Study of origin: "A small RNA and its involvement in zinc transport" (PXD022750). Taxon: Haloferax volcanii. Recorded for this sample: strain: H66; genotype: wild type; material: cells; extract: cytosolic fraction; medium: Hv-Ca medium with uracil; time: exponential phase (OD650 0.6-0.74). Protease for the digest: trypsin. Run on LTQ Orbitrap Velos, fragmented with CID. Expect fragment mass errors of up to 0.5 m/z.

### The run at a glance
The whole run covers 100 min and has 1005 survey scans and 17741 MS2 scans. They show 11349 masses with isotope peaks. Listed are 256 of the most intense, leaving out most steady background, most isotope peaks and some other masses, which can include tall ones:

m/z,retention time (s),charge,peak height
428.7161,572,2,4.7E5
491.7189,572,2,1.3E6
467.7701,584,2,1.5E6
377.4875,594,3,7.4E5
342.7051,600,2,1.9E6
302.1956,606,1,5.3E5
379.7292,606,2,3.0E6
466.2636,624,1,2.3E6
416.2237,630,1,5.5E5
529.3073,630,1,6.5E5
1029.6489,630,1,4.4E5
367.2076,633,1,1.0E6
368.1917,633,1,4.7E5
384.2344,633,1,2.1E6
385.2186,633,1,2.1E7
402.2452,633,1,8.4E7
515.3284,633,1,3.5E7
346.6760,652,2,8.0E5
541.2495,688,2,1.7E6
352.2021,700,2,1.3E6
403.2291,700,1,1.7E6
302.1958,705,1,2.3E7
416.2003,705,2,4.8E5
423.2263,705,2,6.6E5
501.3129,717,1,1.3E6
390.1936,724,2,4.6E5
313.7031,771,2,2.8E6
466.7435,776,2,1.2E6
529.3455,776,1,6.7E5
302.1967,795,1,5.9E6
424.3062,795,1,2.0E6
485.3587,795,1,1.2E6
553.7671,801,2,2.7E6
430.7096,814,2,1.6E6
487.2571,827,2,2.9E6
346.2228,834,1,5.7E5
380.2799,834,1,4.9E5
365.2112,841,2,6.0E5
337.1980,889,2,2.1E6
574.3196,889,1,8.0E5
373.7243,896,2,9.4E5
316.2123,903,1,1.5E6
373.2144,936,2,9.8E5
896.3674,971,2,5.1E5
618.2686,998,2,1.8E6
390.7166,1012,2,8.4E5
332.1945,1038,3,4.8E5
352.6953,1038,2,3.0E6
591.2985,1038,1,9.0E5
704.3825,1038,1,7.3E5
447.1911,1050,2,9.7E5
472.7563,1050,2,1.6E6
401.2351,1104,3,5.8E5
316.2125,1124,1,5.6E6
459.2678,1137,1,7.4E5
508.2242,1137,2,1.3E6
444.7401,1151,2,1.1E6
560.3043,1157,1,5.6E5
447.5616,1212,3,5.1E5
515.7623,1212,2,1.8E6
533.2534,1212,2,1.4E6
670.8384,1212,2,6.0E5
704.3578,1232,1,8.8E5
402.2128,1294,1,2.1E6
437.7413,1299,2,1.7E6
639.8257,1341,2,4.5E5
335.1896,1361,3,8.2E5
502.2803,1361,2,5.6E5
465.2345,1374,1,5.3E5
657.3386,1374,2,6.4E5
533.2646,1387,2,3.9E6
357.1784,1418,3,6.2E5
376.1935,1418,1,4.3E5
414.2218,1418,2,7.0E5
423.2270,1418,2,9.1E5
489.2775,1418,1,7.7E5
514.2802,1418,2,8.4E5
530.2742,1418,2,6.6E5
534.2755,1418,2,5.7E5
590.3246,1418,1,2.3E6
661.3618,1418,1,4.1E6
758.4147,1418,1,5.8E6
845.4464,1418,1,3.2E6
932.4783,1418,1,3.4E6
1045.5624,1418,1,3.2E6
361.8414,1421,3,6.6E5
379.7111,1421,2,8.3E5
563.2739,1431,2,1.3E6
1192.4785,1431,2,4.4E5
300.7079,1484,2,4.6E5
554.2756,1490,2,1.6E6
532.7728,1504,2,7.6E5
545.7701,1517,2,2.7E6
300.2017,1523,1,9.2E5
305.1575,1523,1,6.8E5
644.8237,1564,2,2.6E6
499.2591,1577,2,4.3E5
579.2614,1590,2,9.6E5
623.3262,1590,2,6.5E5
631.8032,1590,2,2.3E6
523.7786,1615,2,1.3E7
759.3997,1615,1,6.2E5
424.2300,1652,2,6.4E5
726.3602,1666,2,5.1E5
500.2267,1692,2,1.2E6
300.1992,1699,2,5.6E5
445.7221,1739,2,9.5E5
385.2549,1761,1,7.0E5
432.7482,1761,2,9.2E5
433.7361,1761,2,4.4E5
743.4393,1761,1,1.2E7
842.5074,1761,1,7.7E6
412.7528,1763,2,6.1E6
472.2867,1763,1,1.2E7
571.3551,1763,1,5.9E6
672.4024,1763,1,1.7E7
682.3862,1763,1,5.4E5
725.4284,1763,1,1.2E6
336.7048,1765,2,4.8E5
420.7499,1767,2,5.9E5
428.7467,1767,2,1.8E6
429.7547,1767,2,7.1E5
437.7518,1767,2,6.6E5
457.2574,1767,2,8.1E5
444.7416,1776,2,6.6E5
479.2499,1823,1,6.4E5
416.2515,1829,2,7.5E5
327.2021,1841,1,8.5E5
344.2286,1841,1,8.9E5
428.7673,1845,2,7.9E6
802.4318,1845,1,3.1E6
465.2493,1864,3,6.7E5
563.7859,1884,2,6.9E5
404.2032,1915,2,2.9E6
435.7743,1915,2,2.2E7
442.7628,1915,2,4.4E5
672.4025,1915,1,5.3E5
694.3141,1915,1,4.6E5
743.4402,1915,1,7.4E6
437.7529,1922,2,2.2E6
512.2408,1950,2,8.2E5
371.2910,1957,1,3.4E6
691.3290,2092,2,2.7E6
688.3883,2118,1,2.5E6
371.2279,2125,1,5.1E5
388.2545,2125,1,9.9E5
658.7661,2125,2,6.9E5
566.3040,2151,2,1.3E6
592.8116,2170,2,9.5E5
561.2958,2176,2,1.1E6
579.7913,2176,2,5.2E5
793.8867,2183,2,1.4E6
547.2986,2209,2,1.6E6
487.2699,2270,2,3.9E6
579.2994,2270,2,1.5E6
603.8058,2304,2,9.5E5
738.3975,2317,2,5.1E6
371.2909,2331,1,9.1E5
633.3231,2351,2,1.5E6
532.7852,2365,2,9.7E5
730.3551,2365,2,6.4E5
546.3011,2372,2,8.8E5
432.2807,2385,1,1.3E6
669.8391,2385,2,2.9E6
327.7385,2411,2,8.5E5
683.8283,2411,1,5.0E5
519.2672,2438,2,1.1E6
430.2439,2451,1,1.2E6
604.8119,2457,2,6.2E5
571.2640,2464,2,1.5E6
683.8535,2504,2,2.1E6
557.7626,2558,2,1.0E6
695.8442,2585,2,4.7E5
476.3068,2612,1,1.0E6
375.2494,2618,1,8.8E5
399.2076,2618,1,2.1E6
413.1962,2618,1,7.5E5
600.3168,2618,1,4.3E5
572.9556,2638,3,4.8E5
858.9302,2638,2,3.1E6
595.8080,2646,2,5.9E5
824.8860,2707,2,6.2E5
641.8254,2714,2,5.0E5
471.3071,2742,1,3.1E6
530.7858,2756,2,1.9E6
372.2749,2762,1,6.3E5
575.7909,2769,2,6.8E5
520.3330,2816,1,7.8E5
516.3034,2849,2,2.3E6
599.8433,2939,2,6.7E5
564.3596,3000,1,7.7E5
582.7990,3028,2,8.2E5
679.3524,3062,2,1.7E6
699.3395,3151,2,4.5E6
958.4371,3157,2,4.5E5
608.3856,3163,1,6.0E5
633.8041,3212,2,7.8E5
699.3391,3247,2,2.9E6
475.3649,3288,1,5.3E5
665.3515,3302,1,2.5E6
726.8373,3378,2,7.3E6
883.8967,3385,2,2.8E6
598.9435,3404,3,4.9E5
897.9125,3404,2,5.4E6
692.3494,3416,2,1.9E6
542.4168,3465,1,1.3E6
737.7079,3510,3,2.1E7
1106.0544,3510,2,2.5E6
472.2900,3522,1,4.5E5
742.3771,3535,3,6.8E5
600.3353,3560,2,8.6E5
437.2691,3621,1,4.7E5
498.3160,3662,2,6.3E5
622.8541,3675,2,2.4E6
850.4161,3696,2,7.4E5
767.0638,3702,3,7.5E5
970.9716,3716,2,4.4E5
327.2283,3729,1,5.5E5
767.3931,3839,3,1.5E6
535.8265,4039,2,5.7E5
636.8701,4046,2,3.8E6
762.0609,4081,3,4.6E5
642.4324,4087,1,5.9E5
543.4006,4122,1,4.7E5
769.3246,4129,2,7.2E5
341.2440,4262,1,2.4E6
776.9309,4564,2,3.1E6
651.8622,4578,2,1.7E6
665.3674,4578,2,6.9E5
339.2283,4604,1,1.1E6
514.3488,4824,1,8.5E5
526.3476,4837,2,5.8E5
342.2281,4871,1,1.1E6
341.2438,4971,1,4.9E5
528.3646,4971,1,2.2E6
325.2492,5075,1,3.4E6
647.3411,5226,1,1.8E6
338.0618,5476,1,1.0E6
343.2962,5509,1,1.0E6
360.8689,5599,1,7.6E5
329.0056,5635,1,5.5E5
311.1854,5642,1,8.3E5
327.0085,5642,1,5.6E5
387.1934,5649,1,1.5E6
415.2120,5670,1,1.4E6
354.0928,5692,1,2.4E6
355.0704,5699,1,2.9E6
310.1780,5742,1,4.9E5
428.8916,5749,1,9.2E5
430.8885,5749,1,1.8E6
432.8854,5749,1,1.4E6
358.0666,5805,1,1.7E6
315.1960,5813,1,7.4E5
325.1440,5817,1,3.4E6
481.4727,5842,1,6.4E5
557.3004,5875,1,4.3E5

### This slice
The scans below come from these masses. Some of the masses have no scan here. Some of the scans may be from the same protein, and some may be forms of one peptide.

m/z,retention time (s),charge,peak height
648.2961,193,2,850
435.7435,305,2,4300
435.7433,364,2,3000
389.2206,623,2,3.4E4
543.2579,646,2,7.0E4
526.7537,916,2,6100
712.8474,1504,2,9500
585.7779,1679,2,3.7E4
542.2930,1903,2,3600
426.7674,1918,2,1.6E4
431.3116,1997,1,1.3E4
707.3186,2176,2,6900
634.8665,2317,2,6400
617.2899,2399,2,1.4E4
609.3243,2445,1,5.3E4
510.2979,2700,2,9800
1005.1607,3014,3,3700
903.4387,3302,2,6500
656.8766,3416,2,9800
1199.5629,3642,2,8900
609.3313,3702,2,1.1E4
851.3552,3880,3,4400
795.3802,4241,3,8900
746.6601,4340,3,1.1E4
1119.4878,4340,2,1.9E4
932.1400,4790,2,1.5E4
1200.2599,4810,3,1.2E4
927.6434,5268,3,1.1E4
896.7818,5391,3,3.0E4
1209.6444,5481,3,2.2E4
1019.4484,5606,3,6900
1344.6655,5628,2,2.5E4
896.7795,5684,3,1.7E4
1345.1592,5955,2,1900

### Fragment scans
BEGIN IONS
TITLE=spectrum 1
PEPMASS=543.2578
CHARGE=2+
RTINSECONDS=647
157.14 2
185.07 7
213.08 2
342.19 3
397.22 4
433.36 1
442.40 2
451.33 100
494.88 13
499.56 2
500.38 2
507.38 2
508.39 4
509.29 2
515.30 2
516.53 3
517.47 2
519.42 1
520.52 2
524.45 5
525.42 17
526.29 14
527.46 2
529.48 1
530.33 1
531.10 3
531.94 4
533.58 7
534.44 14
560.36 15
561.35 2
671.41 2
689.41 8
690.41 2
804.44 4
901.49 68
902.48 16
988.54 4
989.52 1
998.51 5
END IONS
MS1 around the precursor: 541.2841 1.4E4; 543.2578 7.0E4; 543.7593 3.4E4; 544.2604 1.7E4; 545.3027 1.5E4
Matches:
#1 PSPDEPSTQK: 0.99
Fragment annotation:
560.36  y5
689.41  y6
804.44  y7
901.49  y8
451.33  y8 2+
988.54  y9
494.88  y9 2+
185.07  b2
397.22  b4
526.29  b5
671.41  y6-H2O
442.40  y8-H2O 2+
508.39  b5-H2O
157.14  a2
534.44  parent-H2O 2+
509.29  b5-H2O iso1
527.46  b5 iso1
561.35  y5 iso1
690.41  y6 iso1
902.48  y8 iso1
989.52  y9 iso1

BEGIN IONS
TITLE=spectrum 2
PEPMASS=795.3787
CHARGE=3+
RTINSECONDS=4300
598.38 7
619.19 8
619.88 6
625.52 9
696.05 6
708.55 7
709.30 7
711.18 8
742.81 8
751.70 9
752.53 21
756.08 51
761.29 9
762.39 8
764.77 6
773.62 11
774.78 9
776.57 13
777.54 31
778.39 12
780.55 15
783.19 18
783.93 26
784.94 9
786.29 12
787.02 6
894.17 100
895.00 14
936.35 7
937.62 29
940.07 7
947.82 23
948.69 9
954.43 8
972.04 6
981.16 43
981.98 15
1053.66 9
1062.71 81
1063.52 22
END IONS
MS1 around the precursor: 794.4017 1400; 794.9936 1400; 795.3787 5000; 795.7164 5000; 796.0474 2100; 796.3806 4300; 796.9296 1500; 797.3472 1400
Matches: unassigned

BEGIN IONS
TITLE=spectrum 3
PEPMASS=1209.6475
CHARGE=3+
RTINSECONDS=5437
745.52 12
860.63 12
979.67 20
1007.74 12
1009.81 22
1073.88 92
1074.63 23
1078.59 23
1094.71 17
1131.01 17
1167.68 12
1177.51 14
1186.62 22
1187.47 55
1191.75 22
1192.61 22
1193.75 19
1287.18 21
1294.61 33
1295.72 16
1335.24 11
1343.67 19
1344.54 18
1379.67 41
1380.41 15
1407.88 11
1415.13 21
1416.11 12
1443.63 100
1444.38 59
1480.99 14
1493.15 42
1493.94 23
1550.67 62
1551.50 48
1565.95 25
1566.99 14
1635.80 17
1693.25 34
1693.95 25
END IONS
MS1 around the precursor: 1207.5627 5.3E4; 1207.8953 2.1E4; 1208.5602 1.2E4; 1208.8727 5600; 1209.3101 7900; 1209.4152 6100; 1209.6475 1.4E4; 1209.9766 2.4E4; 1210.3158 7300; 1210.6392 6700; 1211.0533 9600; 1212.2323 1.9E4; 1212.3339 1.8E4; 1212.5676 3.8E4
Matches:
#1 LQDGIDVGAANSILIKPN[+0.9840]QIGTLTDAFDAVELASR: 0.65
#2 LQDGIDVGAANSILIKPNQ[+0.9840]IGTLTDAFDAVELASR: 0.20
Fragment annotation under the best match:
745.52  y7
860.63  y8
1007.74  y9
1078.59  y10
1294.61  y12
1407.88  y13
1565.95  y15
1073.88  y20 2+
1131.01  y21 2+
1187.47  y22 2+
1287.18  y24 2+
1379.67  y26 2+
1443.63  y28 2+
1493.15  y29 2+
1550.67  y30 2+
1635.80  y32 2+
1693.25  y33 2+
1480.99  b15
1295.72  y12 iso1
1566.99  y15 iso1

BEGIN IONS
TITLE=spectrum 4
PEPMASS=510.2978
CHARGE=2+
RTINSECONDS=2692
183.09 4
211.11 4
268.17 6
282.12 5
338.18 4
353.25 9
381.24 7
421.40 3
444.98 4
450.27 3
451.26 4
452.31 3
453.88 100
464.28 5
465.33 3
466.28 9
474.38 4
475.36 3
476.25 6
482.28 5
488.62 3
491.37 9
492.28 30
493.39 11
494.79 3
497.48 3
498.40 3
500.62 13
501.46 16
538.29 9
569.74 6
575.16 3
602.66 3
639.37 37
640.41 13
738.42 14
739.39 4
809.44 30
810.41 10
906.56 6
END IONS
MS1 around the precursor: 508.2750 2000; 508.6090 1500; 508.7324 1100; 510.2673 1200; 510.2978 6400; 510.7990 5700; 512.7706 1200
Matches:
#1 LPAVTSLYR: 0.99
Fragment annotation:
338.18  y2
451.26  y3
538.29  y4
639.37  y5
738.42  y6
809.44  y7
906.56  y8
453.88  y8 2+
211.11  b2
282.12  b3
381.24  b4
482.28  b5
464.28  b5-H2O
183.09  a2
353.25  a4
501.46  parent-H2O 2+
640.41  y5 iso1
739.39  y6 iso1
810.41  y7 iso1

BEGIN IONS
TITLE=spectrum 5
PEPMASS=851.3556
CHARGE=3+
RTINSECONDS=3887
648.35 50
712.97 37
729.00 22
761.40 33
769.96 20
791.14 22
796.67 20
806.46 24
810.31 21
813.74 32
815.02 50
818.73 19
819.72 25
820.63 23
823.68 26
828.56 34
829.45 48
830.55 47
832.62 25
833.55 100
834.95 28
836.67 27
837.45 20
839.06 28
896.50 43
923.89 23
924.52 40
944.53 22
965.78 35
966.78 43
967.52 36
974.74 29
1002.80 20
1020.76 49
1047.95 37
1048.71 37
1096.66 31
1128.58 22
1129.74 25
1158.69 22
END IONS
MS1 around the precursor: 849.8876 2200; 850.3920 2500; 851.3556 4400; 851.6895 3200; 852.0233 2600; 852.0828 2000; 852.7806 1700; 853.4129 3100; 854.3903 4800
Matches:
#1 M[+15.9949]RDEPGTYDDDLGM[+15.9949]YLSEAADR: 0.90
Fragment annotation:
648.35  y6
761.40  y7
924.52  y8
1128.58  y10
712.97  b12 2+
815.02  b14 2+
896.50  b15 2+
1096.66  b19 2+

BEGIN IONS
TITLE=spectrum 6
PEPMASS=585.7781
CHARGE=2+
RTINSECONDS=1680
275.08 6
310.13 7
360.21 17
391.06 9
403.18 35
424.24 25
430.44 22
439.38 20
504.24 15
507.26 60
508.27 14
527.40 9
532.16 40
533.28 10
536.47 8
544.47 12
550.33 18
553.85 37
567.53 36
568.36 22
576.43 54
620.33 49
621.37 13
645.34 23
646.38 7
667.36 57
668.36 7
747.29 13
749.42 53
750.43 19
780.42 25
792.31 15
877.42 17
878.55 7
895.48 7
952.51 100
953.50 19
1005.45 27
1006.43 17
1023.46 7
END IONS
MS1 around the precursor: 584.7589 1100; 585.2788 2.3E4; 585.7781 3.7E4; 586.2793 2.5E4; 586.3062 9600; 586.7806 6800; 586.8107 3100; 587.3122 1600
Matches:
#1 AM[+15.9949]GDLSGVNYK: 0.99
Fragment annotation:
310.13  y2
424.24  y3
667.36  y6
780.42  y7
895.48  y8
952.51  y9
550.33  y10 2+
391.06  b4
504.24  b5
747.29  b8
877.42  y8-H2O
439.38  y8-H2O 2+
576.43  parent-H2O 2+
668.36  y6 iso1
878.55  y8-H2O iso1
953.50  y9 iso1

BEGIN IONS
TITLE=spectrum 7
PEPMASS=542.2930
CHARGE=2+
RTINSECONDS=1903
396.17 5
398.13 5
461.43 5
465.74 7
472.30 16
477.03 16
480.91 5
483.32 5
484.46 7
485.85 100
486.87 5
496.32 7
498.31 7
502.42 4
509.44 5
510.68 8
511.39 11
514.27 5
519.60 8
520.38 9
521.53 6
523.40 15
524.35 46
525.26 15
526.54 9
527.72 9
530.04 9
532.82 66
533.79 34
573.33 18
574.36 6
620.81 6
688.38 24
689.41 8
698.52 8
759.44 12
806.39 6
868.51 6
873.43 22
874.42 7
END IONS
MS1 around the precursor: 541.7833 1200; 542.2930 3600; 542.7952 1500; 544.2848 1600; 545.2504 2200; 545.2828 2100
Matches:
#1 LPNADTPSLR: 0.99
Fragment annotation:
472.30  y4
573.33  y5
688.38  y6
759.44  y7
873.43  y8
485.85  y9 2+
396.17  b4
511.39  b5
483.32  a5
532.82  parent-H2O 2+
574.36  y5 iso1
689.41  y6 iso1
874.42  y8 iso1

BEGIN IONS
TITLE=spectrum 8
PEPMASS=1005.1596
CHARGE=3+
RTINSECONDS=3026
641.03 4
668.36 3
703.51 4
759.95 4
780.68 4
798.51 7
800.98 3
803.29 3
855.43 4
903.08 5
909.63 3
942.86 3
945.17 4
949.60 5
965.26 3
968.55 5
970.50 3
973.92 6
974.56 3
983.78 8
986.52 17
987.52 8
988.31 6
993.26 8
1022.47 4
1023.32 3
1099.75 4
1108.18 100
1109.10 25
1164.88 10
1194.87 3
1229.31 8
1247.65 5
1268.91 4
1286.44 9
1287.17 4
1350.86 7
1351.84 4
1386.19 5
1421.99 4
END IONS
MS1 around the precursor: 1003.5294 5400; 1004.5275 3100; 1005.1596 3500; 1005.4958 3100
Matches:
#1 VAAAENEIPQTADALDGEYVRPGGSGAPTR as its M+1 isotope: 0.90
Fragment annotation:
759.95  y15 2+
909.63  y18 2+
945.17  y19 2+
1108.18  y22 2+
1164.88  y23 2+
1229.31  y24 2+
1286.44  y25 2+
1350.86  y26 2+
1386.19  y27 2+
798.51  b8
986.52  y20-H2O 2+
668.36  b7-NH3

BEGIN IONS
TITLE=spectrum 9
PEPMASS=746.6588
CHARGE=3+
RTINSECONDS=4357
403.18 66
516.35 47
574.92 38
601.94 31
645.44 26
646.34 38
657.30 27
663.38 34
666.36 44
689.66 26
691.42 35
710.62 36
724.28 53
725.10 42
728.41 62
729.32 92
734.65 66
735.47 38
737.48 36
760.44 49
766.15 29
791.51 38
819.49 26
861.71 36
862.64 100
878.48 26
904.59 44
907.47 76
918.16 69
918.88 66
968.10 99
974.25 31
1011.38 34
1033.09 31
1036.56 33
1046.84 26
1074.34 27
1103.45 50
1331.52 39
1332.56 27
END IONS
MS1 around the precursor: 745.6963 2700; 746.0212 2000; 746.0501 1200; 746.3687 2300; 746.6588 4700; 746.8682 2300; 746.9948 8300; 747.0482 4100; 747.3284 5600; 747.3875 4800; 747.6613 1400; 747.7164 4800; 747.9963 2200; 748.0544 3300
Matches:
#1 GADGDVGSDEAEVEFDELVER: 0.90
Fragment annotation:
403.18  y3
516.35  y4
645.44  y5
760.44  y6
907.47  y7
1036.56  y8
862.64  y15 2+
1103.45  b12
601.94  b13 2+
1331.52  b14
666.36  b14 2+
968.10  b19 2+
657.30  b14-H2O 2+
1046.84  y19-H2O 2+ or y19-NH3 2+
1332.56  b14 iso1

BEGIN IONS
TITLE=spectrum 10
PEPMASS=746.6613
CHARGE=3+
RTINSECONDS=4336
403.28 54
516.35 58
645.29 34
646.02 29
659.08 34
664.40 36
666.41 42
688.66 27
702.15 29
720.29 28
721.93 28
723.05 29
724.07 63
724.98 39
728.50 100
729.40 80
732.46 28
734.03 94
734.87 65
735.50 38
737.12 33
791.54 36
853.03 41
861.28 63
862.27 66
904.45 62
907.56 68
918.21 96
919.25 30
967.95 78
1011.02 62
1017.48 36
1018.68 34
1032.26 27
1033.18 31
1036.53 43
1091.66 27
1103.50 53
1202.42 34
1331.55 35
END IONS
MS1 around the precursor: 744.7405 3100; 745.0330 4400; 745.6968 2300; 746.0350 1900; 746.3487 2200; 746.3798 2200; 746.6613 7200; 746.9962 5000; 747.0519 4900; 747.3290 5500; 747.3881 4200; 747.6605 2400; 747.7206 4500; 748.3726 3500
Same precursor as scan 9 and at about the same time. Recurring here: that scan's b14, b14 2+, b19 2+, y3, y4, y5, y7 and y8.
Matches:
#1 GADGDVGSDEAEVEFDELVER: 0.90
Fragment annotation:
403.28  y3
516.35  y4
645.29  y5
907.56  y7
1036.53  y8
1103.50  b12
1202.42  b13
1331.55  b14
666.41  b14 2+
918.21  b18 2+
967.95  b19 2+
1032.26  b20 2+
853.03  b17-H2O 2+
862.27  b17 2+ or y15 2+

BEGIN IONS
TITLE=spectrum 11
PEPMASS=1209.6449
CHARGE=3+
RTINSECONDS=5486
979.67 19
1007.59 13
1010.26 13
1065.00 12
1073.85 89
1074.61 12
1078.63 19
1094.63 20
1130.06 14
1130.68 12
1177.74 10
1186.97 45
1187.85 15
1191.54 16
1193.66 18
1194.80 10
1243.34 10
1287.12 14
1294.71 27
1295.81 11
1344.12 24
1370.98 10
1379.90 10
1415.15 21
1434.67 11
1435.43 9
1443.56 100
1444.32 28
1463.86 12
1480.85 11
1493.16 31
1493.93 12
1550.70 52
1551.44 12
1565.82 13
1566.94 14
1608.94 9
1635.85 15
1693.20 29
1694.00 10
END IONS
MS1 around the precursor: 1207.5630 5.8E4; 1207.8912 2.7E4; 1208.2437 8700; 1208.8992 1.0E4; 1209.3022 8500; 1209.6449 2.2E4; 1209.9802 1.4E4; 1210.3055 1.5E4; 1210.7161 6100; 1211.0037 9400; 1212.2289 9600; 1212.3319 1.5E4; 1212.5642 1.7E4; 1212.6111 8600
Matches:
#1 LQDGIDVGAANSILIKPN[+0.9840]QIGTLTDAFDAVELASR: 0.70
#2 LQDGIDVGAANSILIKPNQ[+0.9840]IGTLTDAFDAVELASR: 0.20
Fragment annotation under the best match:
1007.59  y9
1078.63  y10
1193.66  y11
1294.71  y12
1565.82  y15
1010.26  y19 2+
1073.85  y20 2+
1130.68  y21 2+
1186.97  y22 2+
1287.12  y24 2+
1379.90  y26 2+
1443.56  y28 2+
1493.16  y29 2+
1550.70  y30 2+
1635.85  y32 2+
1480.85  b15
1608.94  b16
1370.98  y26-H2O 2+
1463.86  b15-NH3
1194.80  y11 iso1
1295.81  y12 iso1
1566.94  y15 iso1

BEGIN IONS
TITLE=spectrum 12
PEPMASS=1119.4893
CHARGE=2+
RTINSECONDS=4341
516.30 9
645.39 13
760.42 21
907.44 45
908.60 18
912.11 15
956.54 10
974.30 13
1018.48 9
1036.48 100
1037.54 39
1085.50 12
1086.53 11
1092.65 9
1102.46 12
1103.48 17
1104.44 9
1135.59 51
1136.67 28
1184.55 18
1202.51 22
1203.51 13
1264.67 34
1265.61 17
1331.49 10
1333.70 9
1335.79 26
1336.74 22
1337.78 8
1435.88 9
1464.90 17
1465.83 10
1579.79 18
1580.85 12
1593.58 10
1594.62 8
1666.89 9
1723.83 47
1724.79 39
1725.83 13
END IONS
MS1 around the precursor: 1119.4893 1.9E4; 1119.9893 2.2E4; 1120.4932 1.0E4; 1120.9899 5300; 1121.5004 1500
The same neutral mass as scan 10, in a different charge state and at about the same time. Recurring here: that scan's b12, b13, b14, y4, y5, y7 and y8.
Matches:
#1 GADGDVGSDEAEVEFDELVER: 0.99
Fragment annotation:
516.30  y4
645.39  y5
760.42  y6
907.44  y7
1036.48  y8
1135.59  y9
1264.67  y10
1335.79  y11
1464.90  y12
1579.79  y13
1666.89  y14
1723.83  y15
912.11  y16 2+
974.30  b11
1103.48  b12
1202.51  b13
1331.49  b14
1593.58  b16
1018.48  y8-H2O
1085.50  b12-H2O
1184.55  b13-H2O
908.60  y7 iso1
1037.54  y8 iso1
1086.53  b12-H2O iso1
1104.44  b12 iso1
1136.67  y9 iso1
1203.51  b13 iso1
1265.61  y10 iso1
1336.74  y11 iso1
1465.83  y12 iso1
1580.85  y13 iso1
1594.62  b16 iso1
1724.79  y15 iso1

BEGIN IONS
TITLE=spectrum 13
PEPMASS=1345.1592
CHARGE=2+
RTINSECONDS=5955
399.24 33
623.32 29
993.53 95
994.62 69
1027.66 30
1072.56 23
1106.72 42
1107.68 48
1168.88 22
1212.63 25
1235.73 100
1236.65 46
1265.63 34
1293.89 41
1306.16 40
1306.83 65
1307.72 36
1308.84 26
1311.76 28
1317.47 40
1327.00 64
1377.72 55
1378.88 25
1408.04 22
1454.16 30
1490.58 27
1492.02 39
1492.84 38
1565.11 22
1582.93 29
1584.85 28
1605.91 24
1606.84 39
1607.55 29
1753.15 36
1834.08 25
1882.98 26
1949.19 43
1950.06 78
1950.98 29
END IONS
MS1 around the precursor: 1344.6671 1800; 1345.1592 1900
Matches:
#1 ELLVDAVDDLDLAAELGFDDAEAIR as its M+1 isotope: 0.35
Fragment annotation:
993.53  y9
1106.72  y10
1235.73  y11
1306.83  y12
1377.72  y13
1605.91  y15
1834.08  y17
1949.19  y18
1311.76  b12
1454.16  b14
1582.93  b15
1753.15  b17
623.32  b6-H2O
1293.89  b12-H2O
1565.11  b15-H2O
994.62  y9 iso1
1236.65  y11 iso1
1307.72  y12 iso1
1378.88  y13 iso1

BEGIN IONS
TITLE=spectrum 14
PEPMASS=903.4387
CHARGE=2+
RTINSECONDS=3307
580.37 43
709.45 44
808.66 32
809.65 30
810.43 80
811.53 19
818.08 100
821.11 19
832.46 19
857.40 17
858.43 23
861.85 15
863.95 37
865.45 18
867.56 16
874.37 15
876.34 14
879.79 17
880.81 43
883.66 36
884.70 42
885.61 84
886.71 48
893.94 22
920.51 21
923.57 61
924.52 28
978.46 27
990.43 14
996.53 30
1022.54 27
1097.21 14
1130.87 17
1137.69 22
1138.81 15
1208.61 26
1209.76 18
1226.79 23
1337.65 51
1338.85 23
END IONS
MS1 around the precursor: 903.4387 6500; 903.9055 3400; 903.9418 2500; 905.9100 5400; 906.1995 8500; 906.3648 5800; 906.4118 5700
Matches:
#1 GNPTVEADVLTESGGFGR: 0.99
Fragment annotation:
580.37  y6
709.45  y7
810.43  y8
923.57  y9
1022.54  y10
1137.69  y11
1337.65  y13
818.08  y16 2+
883.66  b9
996.53  b10
1226.79  b12
865.45  b9-H2O
978.46  b10-H2O
1208.61  y12 or b12-H2O
811.53  y8 iso1
924.52  y9 iso1
1138.81  y11 iso1
1338.85  y13 iso1

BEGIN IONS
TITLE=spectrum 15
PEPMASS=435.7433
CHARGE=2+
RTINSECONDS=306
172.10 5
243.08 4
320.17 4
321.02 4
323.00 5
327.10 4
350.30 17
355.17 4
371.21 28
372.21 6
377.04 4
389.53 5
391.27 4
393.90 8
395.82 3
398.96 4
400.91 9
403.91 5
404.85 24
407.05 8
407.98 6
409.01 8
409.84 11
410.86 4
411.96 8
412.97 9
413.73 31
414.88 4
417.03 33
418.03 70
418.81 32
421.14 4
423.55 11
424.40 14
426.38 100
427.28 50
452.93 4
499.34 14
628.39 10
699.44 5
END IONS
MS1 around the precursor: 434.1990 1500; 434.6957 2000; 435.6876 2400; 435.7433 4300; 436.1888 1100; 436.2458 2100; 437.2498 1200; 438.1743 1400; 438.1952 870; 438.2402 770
Matches:
#1 GNAEKPVR: 0.99
Fragment annotation:
371.21  y3
499.34  y4
628.39  y5
699.44  y6
350.30  y6 2+
172.10  b2
243.08  b3
372.21  b4
355.17  b4-NH3
426.38  parent-H2O 2+

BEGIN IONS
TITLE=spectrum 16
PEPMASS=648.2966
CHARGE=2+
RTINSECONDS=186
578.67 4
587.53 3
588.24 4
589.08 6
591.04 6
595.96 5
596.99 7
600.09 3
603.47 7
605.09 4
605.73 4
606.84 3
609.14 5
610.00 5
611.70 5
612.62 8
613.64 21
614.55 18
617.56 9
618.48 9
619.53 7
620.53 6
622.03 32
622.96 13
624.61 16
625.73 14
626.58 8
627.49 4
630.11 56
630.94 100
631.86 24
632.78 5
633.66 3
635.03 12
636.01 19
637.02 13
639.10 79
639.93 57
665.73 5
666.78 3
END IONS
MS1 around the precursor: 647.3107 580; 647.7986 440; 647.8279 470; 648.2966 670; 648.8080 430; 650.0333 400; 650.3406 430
Matches: no reliable match

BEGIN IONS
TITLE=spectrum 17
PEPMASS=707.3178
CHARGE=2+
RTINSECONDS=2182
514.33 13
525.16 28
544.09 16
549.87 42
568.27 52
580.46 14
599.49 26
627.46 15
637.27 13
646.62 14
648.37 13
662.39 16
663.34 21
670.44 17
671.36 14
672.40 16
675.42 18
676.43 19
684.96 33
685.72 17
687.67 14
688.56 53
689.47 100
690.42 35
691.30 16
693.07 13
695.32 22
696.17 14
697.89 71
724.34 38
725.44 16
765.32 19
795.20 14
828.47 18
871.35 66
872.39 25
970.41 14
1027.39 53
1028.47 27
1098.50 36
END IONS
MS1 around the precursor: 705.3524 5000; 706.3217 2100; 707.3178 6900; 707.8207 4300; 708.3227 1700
Matches:
#1 ESVAGVM[+15.9949]GVDYDR: 0.99
Fragment annotation:
568.27  y4
724.34  y6
871.35  y7
970.41  y8
1027.39  y9
514.33  y9 2+
1098.50  y10
549.87  y10 2+
599.49  y11 2+
672.40  b7-H2O
828.47  b9-H2O
725.44  y6 iso1
872.39  y7 iso1
1028.47  y9 iso1

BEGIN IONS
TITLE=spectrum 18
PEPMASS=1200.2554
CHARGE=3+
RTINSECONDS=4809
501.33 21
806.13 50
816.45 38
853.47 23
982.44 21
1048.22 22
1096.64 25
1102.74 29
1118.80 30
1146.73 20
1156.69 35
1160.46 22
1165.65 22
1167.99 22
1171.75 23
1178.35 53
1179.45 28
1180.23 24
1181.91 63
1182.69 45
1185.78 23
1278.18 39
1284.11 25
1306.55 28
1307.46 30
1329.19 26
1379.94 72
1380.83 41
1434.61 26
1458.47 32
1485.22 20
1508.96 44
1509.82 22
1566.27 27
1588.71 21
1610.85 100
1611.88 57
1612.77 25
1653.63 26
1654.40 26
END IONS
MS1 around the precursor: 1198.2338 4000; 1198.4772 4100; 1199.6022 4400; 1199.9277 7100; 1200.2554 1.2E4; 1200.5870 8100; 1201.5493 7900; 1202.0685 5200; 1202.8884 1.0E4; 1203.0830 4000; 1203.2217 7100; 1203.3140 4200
Matches:
#1 YESSDTGVM[+15.9949]GFELALSVALPEFDGN[+0.9840]VITHPISGK as its M+1 isotope: 0.90
Fragment annotation:
501.33  y5
1048.22  y20 2+
1278.18  y24 2+
1306.55  y25 2+
1379.94  y26 2+
1458.47  y28 2+
1508.96  y29 2+
1566.27  y30 2+
1653.63  y32 2+
1102.74  y32 3+
1171.75  b22-H2O 2+
1588.71  b30-H2O 2+ or a15

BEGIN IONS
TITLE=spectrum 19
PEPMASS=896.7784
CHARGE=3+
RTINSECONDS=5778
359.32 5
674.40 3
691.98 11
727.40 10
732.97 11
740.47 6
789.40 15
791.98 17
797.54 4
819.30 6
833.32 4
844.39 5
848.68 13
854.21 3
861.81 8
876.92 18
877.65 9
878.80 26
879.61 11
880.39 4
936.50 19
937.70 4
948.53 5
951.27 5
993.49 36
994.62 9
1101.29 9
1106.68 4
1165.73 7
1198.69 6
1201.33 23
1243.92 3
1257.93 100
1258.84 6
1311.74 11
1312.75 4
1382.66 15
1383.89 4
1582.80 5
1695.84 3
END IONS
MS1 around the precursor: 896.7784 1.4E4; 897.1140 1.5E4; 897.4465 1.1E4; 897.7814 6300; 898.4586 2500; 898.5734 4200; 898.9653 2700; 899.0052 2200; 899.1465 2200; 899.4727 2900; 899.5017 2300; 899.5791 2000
Matches:
#1 ELLVDAVDDLDLAAELGFDDAEAIR: 0.90
Fragment annotation:
359.32  y3
674.40  y6
789.40  y7
936.50  y8
993.49  y9
1106.68  y10
740.47  b7
1198.69  b11
1311.74  b12
1382.66  b13
691.98  b13 2+
727.40  b14 2+
1582.80  b15
791.98  b15 2+
1695.84  b16
848.68  b16 2+
876.92  b17 2+
1101.29  b21 2+
1165.73  b22 2+
1201.33  b23 2+
1257.93  b24 2+
994.62  y9 iso1
1312.75  b12 iso1

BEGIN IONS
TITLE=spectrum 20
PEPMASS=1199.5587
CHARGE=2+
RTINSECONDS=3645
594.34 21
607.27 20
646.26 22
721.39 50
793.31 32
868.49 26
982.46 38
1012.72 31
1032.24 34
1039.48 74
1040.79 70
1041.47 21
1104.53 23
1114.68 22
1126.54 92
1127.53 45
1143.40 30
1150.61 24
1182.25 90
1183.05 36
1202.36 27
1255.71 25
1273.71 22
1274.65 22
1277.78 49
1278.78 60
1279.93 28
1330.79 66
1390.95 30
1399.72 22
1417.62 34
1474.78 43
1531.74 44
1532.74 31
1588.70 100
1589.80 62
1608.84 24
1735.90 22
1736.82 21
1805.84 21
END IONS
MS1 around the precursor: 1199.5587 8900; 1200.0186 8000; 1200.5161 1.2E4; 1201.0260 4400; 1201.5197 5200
Matches:
#1 AADGSENFSEIGANSAVAISM[+15.9949]AAAK: 0.60
Fragment annotation:
594.34  y6
1277.78  y14
1390.95  y15
1735.90  y18-H2O
868.49  y18-H2O 2+
1104.53  b11-NH3
1736.82  y18-H2O iso1

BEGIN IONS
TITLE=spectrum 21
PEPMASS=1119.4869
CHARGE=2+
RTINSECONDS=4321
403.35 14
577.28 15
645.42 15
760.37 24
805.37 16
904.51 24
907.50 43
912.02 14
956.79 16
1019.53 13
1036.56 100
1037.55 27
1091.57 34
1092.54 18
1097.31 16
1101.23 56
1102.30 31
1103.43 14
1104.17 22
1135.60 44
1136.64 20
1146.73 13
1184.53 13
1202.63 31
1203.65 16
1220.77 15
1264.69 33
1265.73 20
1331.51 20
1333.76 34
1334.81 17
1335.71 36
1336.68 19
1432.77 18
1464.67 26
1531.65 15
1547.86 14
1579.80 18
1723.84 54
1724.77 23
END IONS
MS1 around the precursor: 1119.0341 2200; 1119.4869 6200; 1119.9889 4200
The same neutral mass as scan 10, at another charge and at about the same time. Shared peaks include scan 10's b13, b14, y3, y5, y7 and y8.
Matches:
#1 GADGDVGSDEAEVEFDELVER: 0.99
Fragment annotation:
403.35  y3
645.42  y5
760.37  y6
907.50  y7
1036.56  y8
1135.60  y9
1264.69  y10
1335.71  y11
1464.67  y12
1579.80  y13
1723.84  y15
912.02  y16 2+
1202.63  b13
1331.51  b14
1019.53  y8-NH3
1184.53  b13-H2O
1037.55  y8 iso1
1136.64  y9 iso1
1203.65  b13 iso1
1265.73  y10 iso1
1336.68  y11 iso1
1724.77  y15 iso1

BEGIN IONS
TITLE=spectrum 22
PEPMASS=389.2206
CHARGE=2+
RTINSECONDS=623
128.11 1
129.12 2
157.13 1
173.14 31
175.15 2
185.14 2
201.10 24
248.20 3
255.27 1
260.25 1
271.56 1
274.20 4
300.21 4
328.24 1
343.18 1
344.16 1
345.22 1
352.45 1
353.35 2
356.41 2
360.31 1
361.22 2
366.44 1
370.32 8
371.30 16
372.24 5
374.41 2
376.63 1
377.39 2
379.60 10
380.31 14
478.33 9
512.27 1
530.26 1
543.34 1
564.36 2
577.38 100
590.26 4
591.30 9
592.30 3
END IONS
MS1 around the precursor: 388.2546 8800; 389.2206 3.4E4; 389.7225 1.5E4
Matches:
#1 TVVTETK: 0.98
Fragment annotation:
248.20  y2
377.39  y3
478.33  y4
577.38  y5
201.10  b2
300.21  b3
173.14  a2
380.31  parent-H2O 2+

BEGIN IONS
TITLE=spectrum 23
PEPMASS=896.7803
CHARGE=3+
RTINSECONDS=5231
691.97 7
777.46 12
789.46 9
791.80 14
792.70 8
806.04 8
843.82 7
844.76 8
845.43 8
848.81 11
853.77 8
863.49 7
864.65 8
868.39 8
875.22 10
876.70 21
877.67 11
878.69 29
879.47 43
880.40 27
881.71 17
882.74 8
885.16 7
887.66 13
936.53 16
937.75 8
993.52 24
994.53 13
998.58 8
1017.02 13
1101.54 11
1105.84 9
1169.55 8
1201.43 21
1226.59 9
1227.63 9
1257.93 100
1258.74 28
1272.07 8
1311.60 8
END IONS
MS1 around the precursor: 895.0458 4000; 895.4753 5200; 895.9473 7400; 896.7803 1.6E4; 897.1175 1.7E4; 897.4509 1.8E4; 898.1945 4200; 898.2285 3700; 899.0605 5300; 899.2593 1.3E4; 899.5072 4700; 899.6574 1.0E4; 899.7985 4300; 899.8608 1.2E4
Same precursor as scan 19, but 9 min earlier. The peaks in common include scan 19's b12, b13 2+, b16 2+, b23 2+, b24 2+, y7, y8 and y9.
Matches:
#1 ELLVDAVDDLDLAAELGFDDAEAIR: 0.60
Fragment annotation:
789.46  y7
936.53  y8
993.52  y9
1311.60  b12
691.97  b13 2+
848.81  b16 2+
1201.43  b23 2+
1257.93  b24 2+
994.53  y9 iso1

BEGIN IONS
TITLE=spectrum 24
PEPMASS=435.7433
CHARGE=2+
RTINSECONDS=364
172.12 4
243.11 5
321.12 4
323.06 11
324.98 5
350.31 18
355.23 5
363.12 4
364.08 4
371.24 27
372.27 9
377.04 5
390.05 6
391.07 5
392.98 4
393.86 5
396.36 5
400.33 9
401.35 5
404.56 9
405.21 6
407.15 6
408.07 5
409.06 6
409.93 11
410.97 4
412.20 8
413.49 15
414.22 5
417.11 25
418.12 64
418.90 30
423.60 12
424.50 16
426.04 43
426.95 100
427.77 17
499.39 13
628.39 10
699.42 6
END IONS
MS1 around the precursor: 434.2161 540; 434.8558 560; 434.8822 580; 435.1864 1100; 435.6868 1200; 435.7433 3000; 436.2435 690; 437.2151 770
The same precursor as scan 15. The peaks in common include scan 15's b2, b3, y3, y4, y5, y6 and y6 2+.
Matches:
#1 GNAEKPVR: 0.99
Fragment annotation:
371.24  y3
499.39  y4
628.39  y5
699.42  y6
350.31  y6 2+
172.12  b2
243.11  b3
355.23  b4-NH3
426.95  parent-H2O 2+
372.27  y3 iso1

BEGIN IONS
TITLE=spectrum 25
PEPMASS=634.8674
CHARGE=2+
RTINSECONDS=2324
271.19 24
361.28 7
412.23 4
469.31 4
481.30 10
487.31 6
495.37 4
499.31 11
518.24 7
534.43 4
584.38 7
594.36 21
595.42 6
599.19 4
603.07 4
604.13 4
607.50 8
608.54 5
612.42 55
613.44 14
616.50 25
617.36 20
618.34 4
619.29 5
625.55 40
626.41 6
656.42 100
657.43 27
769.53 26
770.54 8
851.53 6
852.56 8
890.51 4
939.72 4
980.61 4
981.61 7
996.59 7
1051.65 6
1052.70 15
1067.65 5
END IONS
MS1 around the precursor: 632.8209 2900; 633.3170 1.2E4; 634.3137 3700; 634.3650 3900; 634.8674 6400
Matches:
#1 VTAGGLIPPSEVK as its M+1 isotope: 0.99
Fragment annotation:
656.42  y6
769.53  y7
939.72  y9
996.59  y10
1067.65  y11
534.43  y11 2+
499.31  b6
612.42  b7
481.30  b6-H2O
594.36  b7-H2O
584.38  a7
625.55  parent-H2O 2+
613.44  b7 iso1
657.43  y6 iso1
770.54  y7 iso1

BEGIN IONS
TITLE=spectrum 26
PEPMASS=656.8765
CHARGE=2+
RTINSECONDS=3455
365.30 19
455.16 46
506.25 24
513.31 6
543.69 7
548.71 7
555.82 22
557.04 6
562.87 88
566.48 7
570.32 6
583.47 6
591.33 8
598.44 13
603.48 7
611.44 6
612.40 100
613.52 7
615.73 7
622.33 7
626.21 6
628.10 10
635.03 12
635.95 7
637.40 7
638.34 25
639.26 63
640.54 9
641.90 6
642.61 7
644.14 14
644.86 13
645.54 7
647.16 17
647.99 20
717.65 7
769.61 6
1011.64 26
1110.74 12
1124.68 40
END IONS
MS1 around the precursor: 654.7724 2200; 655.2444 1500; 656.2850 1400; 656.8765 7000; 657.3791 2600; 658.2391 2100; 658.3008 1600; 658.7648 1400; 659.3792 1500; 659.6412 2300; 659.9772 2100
Matches: not identified

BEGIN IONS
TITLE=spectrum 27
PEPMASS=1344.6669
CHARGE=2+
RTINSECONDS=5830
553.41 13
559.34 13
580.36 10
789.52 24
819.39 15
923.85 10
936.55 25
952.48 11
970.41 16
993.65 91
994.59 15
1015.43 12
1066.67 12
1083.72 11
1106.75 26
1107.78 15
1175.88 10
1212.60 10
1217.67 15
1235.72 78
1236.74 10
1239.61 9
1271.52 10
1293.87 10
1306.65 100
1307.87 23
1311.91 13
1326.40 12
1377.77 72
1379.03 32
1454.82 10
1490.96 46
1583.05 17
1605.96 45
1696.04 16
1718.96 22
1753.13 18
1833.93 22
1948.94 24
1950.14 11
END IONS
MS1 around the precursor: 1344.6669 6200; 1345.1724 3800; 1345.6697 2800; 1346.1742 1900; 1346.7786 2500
Same neutral mass as scan 19, at another charge. The peaks in common include scan 19's b12, b15, b16, y7, y8, y9 and y10.
Matches:
#1 ELLVDAVDDLDLAAELGFDDAEAIR: 0.99
Fragment annotation:
559.34  y5
789.52  y7
936.55  y8
993.65  y9
1106.75  y10
1235.72  y11
1306.65  y12
1377.77  y13
1490.96  y14
1605.96  y15
1718.96  y16
1833.93  y17
1948.94  y18
970.41  b9
1083.72  b10
1311.91  b12
1583.05  b15
1696.04  b16
1753.13  b17
1217.67  y11-H2O
1271.52  y24-H2O 2+
952.48  b9-H2O
1293.87  b12-H2O
994.59  y9 iso1
1107.78  y10 iso1
1236.74  y11 iso1
1950.14  y18 iso1

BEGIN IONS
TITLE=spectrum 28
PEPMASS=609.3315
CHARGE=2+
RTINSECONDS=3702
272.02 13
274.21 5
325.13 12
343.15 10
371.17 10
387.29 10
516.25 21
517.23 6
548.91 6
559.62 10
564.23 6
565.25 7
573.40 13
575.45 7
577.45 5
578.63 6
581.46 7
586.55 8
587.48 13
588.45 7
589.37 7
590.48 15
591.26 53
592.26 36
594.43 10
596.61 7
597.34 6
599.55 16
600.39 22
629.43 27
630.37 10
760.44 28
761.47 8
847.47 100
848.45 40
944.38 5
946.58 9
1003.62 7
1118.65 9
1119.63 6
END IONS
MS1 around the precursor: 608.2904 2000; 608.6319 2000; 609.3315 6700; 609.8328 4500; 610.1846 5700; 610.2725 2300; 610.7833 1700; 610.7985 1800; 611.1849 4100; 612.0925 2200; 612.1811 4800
Matches:
#1 VN[+0.9840]GVSMIELVR: 0.98
Fragment annotation:
274.21  y2
387.29  y3
516.25  y4
629.43  y5
760.44  y6
847.47  y7
946.58  y8
1003.62  y9
1118.65  y10
272.02  b3
371.17  b4
944.38  b9
343.15  a4
600.39  parent-H2O 2+
517.23  y4 iso1
630.37  y5 iso1
761.47  y6 iso1
848.45  y7 iso1
1119.63  y10 iso1

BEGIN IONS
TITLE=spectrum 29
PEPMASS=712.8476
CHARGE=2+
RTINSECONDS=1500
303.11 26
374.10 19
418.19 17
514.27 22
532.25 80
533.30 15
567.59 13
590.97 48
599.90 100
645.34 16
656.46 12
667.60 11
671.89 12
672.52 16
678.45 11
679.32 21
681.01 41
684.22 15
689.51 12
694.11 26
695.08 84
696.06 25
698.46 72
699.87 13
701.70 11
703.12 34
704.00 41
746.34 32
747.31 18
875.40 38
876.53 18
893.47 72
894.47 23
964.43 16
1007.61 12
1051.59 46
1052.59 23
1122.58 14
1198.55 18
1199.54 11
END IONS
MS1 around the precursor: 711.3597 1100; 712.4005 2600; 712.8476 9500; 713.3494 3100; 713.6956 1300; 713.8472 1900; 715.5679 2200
Matches:
#1 IIM[+15.9949]SAM[+15.9949]TINDQR: 0.99
Fragment annotation:
303.11  y2
418.19  y3
645.34  y5
746.34  y6
893.47  y7
964.43  y8
1051.59  y9
1198.55  y10
599.90  y10 2+
656.46  y11 2+
679.32  b6
1007.61  b9
1122.58  b10
875.40  b8-H2O
374.10  b3 or y6 2+
514.27  b5-H2O or y4-H2O
532.25  y4 or b5
704.00  parent-H2O 2+
747.31  y6 iso1
876.53  b8-H2O iso1
894.47  y7 iso1
1052.59  y9 iso1
1199.54  y10 iso1

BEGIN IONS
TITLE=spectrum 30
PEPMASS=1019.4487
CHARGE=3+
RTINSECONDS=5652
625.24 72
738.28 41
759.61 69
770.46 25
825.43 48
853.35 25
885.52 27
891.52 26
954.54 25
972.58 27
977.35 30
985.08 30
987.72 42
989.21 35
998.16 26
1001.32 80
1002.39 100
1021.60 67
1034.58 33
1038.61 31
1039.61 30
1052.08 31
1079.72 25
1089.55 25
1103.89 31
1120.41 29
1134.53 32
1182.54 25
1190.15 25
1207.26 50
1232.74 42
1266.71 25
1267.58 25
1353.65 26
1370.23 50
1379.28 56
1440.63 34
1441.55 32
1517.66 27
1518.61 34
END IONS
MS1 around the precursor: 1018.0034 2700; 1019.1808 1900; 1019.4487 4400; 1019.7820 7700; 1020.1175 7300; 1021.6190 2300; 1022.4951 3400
Matches:
#1 NWFSDDDGPVVDAVVSSFM[+15.9949]FSLSM[+15.9949]SER: 0.90
Fragment annotation:
625.24  y5
738.28  y6
825.43  y7
972.58  y8
1266.71  y10
1353.65  y11
1440.63  y12
770.46  y13 2+
1232.74  b11
1517.66  b14
759.61  b14 2+
954.54  y8-H2O
1267.58  y10 iso1
1441.55  y12 iso1

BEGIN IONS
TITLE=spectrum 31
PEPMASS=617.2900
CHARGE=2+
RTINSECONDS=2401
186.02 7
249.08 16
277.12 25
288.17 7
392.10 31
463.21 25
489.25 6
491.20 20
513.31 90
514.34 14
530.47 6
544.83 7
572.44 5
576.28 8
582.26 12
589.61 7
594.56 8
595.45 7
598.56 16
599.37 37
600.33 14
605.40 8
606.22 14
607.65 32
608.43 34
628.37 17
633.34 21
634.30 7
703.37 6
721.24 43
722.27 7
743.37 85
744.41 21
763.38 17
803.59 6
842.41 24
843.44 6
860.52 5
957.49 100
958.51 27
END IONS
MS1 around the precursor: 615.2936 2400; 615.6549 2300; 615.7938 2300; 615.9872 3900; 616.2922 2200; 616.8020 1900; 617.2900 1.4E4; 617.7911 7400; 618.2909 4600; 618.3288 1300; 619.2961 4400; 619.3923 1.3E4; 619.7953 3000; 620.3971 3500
Matches:
#1 FEDVDDPGALR: 0.99
Fragment annotation:
288.17  y2
513.31  y5
628.37  y6
743.37  y7
842.41  y8
957.49  y9
277.12  b2
392.10  b3
491.20  b4
606.22  b5
721.24  b6
703.37  b6-H2O
249.08  a2
463.21  a4
608.43  parent-H2O 2+
514.34  y5 iso1
722.27  b6 iso1
744.41  y7 iso1
843.44  y8 iso1
958.51  y9 iso1

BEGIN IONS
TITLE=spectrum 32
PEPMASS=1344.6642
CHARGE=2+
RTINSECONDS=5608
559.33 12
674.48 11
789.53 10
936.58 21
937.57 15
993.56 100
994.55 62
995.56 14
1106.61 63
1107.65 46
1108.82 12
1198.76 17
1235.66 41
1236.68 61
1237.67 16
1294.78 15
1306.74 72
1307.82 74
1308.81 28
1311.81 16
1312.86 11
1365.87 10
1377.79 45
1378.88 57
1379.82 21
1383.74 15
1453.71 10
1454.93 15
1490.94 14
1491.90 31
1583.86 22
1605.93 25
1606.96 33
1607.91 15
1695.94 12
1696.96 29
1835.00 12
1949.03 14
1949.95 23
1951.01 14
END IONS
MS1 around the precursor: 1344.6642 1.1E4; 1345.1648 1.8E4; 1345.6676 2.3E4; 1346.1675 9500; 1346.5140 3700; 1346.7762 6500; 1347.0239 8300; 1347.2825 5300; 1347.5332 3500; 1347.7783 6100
The same neutral mass as scan 19, in a different charge state, but 3 min earlier. Shared peaks include scan 19's b11, b12, b16, y6, y7, y8, y9 and y10.
Matches:
#1 ELLVDAVDDLDLAAELGFDDAEAIR: 0.99
Fragment annotation:
559.33  y5
674.48  y6
789.53  y7
936.58  y8
993.56  y9
1106.61  y10
1235.66  y11
1306.74  y12
1377.79  y13
1490.94  y14
1605.93  y15
1949.03  y18
1198.76  b11
1311.81  b12
1453.71  b14
1695.94  b16
1294.78  b12-NH3
937.57  y8 iso1
994.55  y9 iso1
1107.65  y10 iso1
1307.82  y12 iso1
1312.86  b12 iso1

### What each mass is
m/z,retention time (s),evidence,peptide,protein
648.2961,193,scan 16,no label,-
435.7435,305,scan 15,GNAEKPVR,rps12
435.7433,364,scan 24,GNAEKPVR,rps12
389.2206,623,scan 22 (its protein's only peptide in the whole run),TVVTETK,menA (rests on one peptide)
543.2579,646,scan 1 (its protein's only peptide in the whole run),PSPDEPSTQK,Uncharacterized protein (A0A8T5CJ99) (rests on one peptide)
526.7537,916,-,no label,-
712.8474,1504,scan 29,IIM[+15.9949]SAM[+15.9949]TINDQR,Basic amino acid ABC transporter substrate-binding protein (A0A8T5C4B6)
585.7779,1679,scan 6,AM[+15.9949]GDLSGVNYK,rps12
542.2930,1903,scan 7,LPNADTPSLR,cobN
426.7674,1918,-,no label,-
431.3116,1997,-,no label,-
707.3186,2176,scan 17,ESVAGVM[+15.9949]GVDYDR,cobN
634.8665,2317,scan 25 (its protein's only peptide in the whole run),VTAGGLIPPSEVK as its M+1 isotope,menA (rests on one peptide)
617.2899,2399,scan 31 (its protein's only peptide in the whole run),FEDVDDPGALR,PH domain-containing protein (A0A8T5CHD3) (rests on one peptide)
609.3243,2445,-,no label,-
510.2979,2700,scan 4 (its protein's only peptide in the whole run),LPAVTSLYR,YccF domain-containing protein (A0A558GAE3) (rests on one peptide)
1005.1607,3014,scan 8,VAAAENEIPQTADALDGEYVRPGGSGAPTR as its M+1 isotope,cobN
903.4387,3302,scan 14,GNPTVEADVLTESGGFGR,eno
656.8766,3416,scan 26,no label,-
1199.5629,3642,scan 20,AADGSENFSEIGANSAVAISM[+15.9949]AAAK (uncertain),"eno, if the peptide is right"
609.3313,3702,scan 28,VN[+0.9840]GVSMIELVR,rps12
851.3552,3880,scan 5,M[+15.9949]RDEPGTYDDDLGM[+15.9949]YLSEAADR,cobN
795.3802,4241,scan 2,no label,-
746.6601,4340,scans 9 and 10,GADGDVGSDEAEVEFDELVER,cobN
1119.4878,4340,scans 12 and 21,GADGDVGSDEAEVEFDELVER,cobN
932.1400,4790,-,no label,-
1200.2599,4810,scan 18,YESSDTGVM[+15.9949]GFELALSVALPEFDGN[+0.9840]VITHPISGK as its M+1 isotope,cobN
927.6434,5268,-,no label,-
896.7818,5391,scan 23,ELLVDAVDDLDLAAELGFDDAEAIR (uncertain),"cobN, if the peptide is right"
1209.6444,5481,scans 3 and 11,LQDGIDVGAANSILIKPN[+0.9840]QIGTLTDAFDAVELASR (uncertain),eno
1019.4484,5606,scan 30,NWFSDDDGPVVDAVVSSFM[+15.9949]FSLSM[+15.9949]SER,cobN
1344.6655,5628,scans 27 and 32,ELLVDAVDDLDLAAELGFDDAEAIR,cobN
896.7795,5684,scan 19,ELLVDAVDDLDLAAELGFDDAEAIR,cobN
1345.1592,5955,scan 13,ELLVDAVDDLDLAAELGFDDAEAIR as its M+1 isotope (only a guess),"cobN, if the peptide is right"

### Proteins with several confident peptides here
- Scans 3, 11 and 14: 2 peptides of Enolase (eno, A0A6C0V3F4). These scans cover residues 17-34 and 310-344 of its 399 residues. Scan 20 may belong here too.
- Scans 5, 7, 8, 9, 10, 12, 17, 18, 19, 21, 27, 30 and 32: 8 peptides of Cobaltochelatase subunit CobN (cobN, A0A8T5CIJ4). These scans cover residues 228-254, 290-323, 636-681, 720-764 and 836-865 of its 1284 residues. Scans 13 and 23 may belong here too.
- Scans 6, 15, 24 and 28: 3 peptides of Small ribosomal subunit protein uS12 (rps12, A0A558GC79). These scans cover residues 110-120 and 124-142 of its 142 residues.
- Scans 22 and 25: 2 peptides of 1,4-dihydroxy-2-naphthoate octaprenyltransferase (menA, A0A8T5C8W9). These scans cover residues 84-96 and 277-283 of its 312 residues.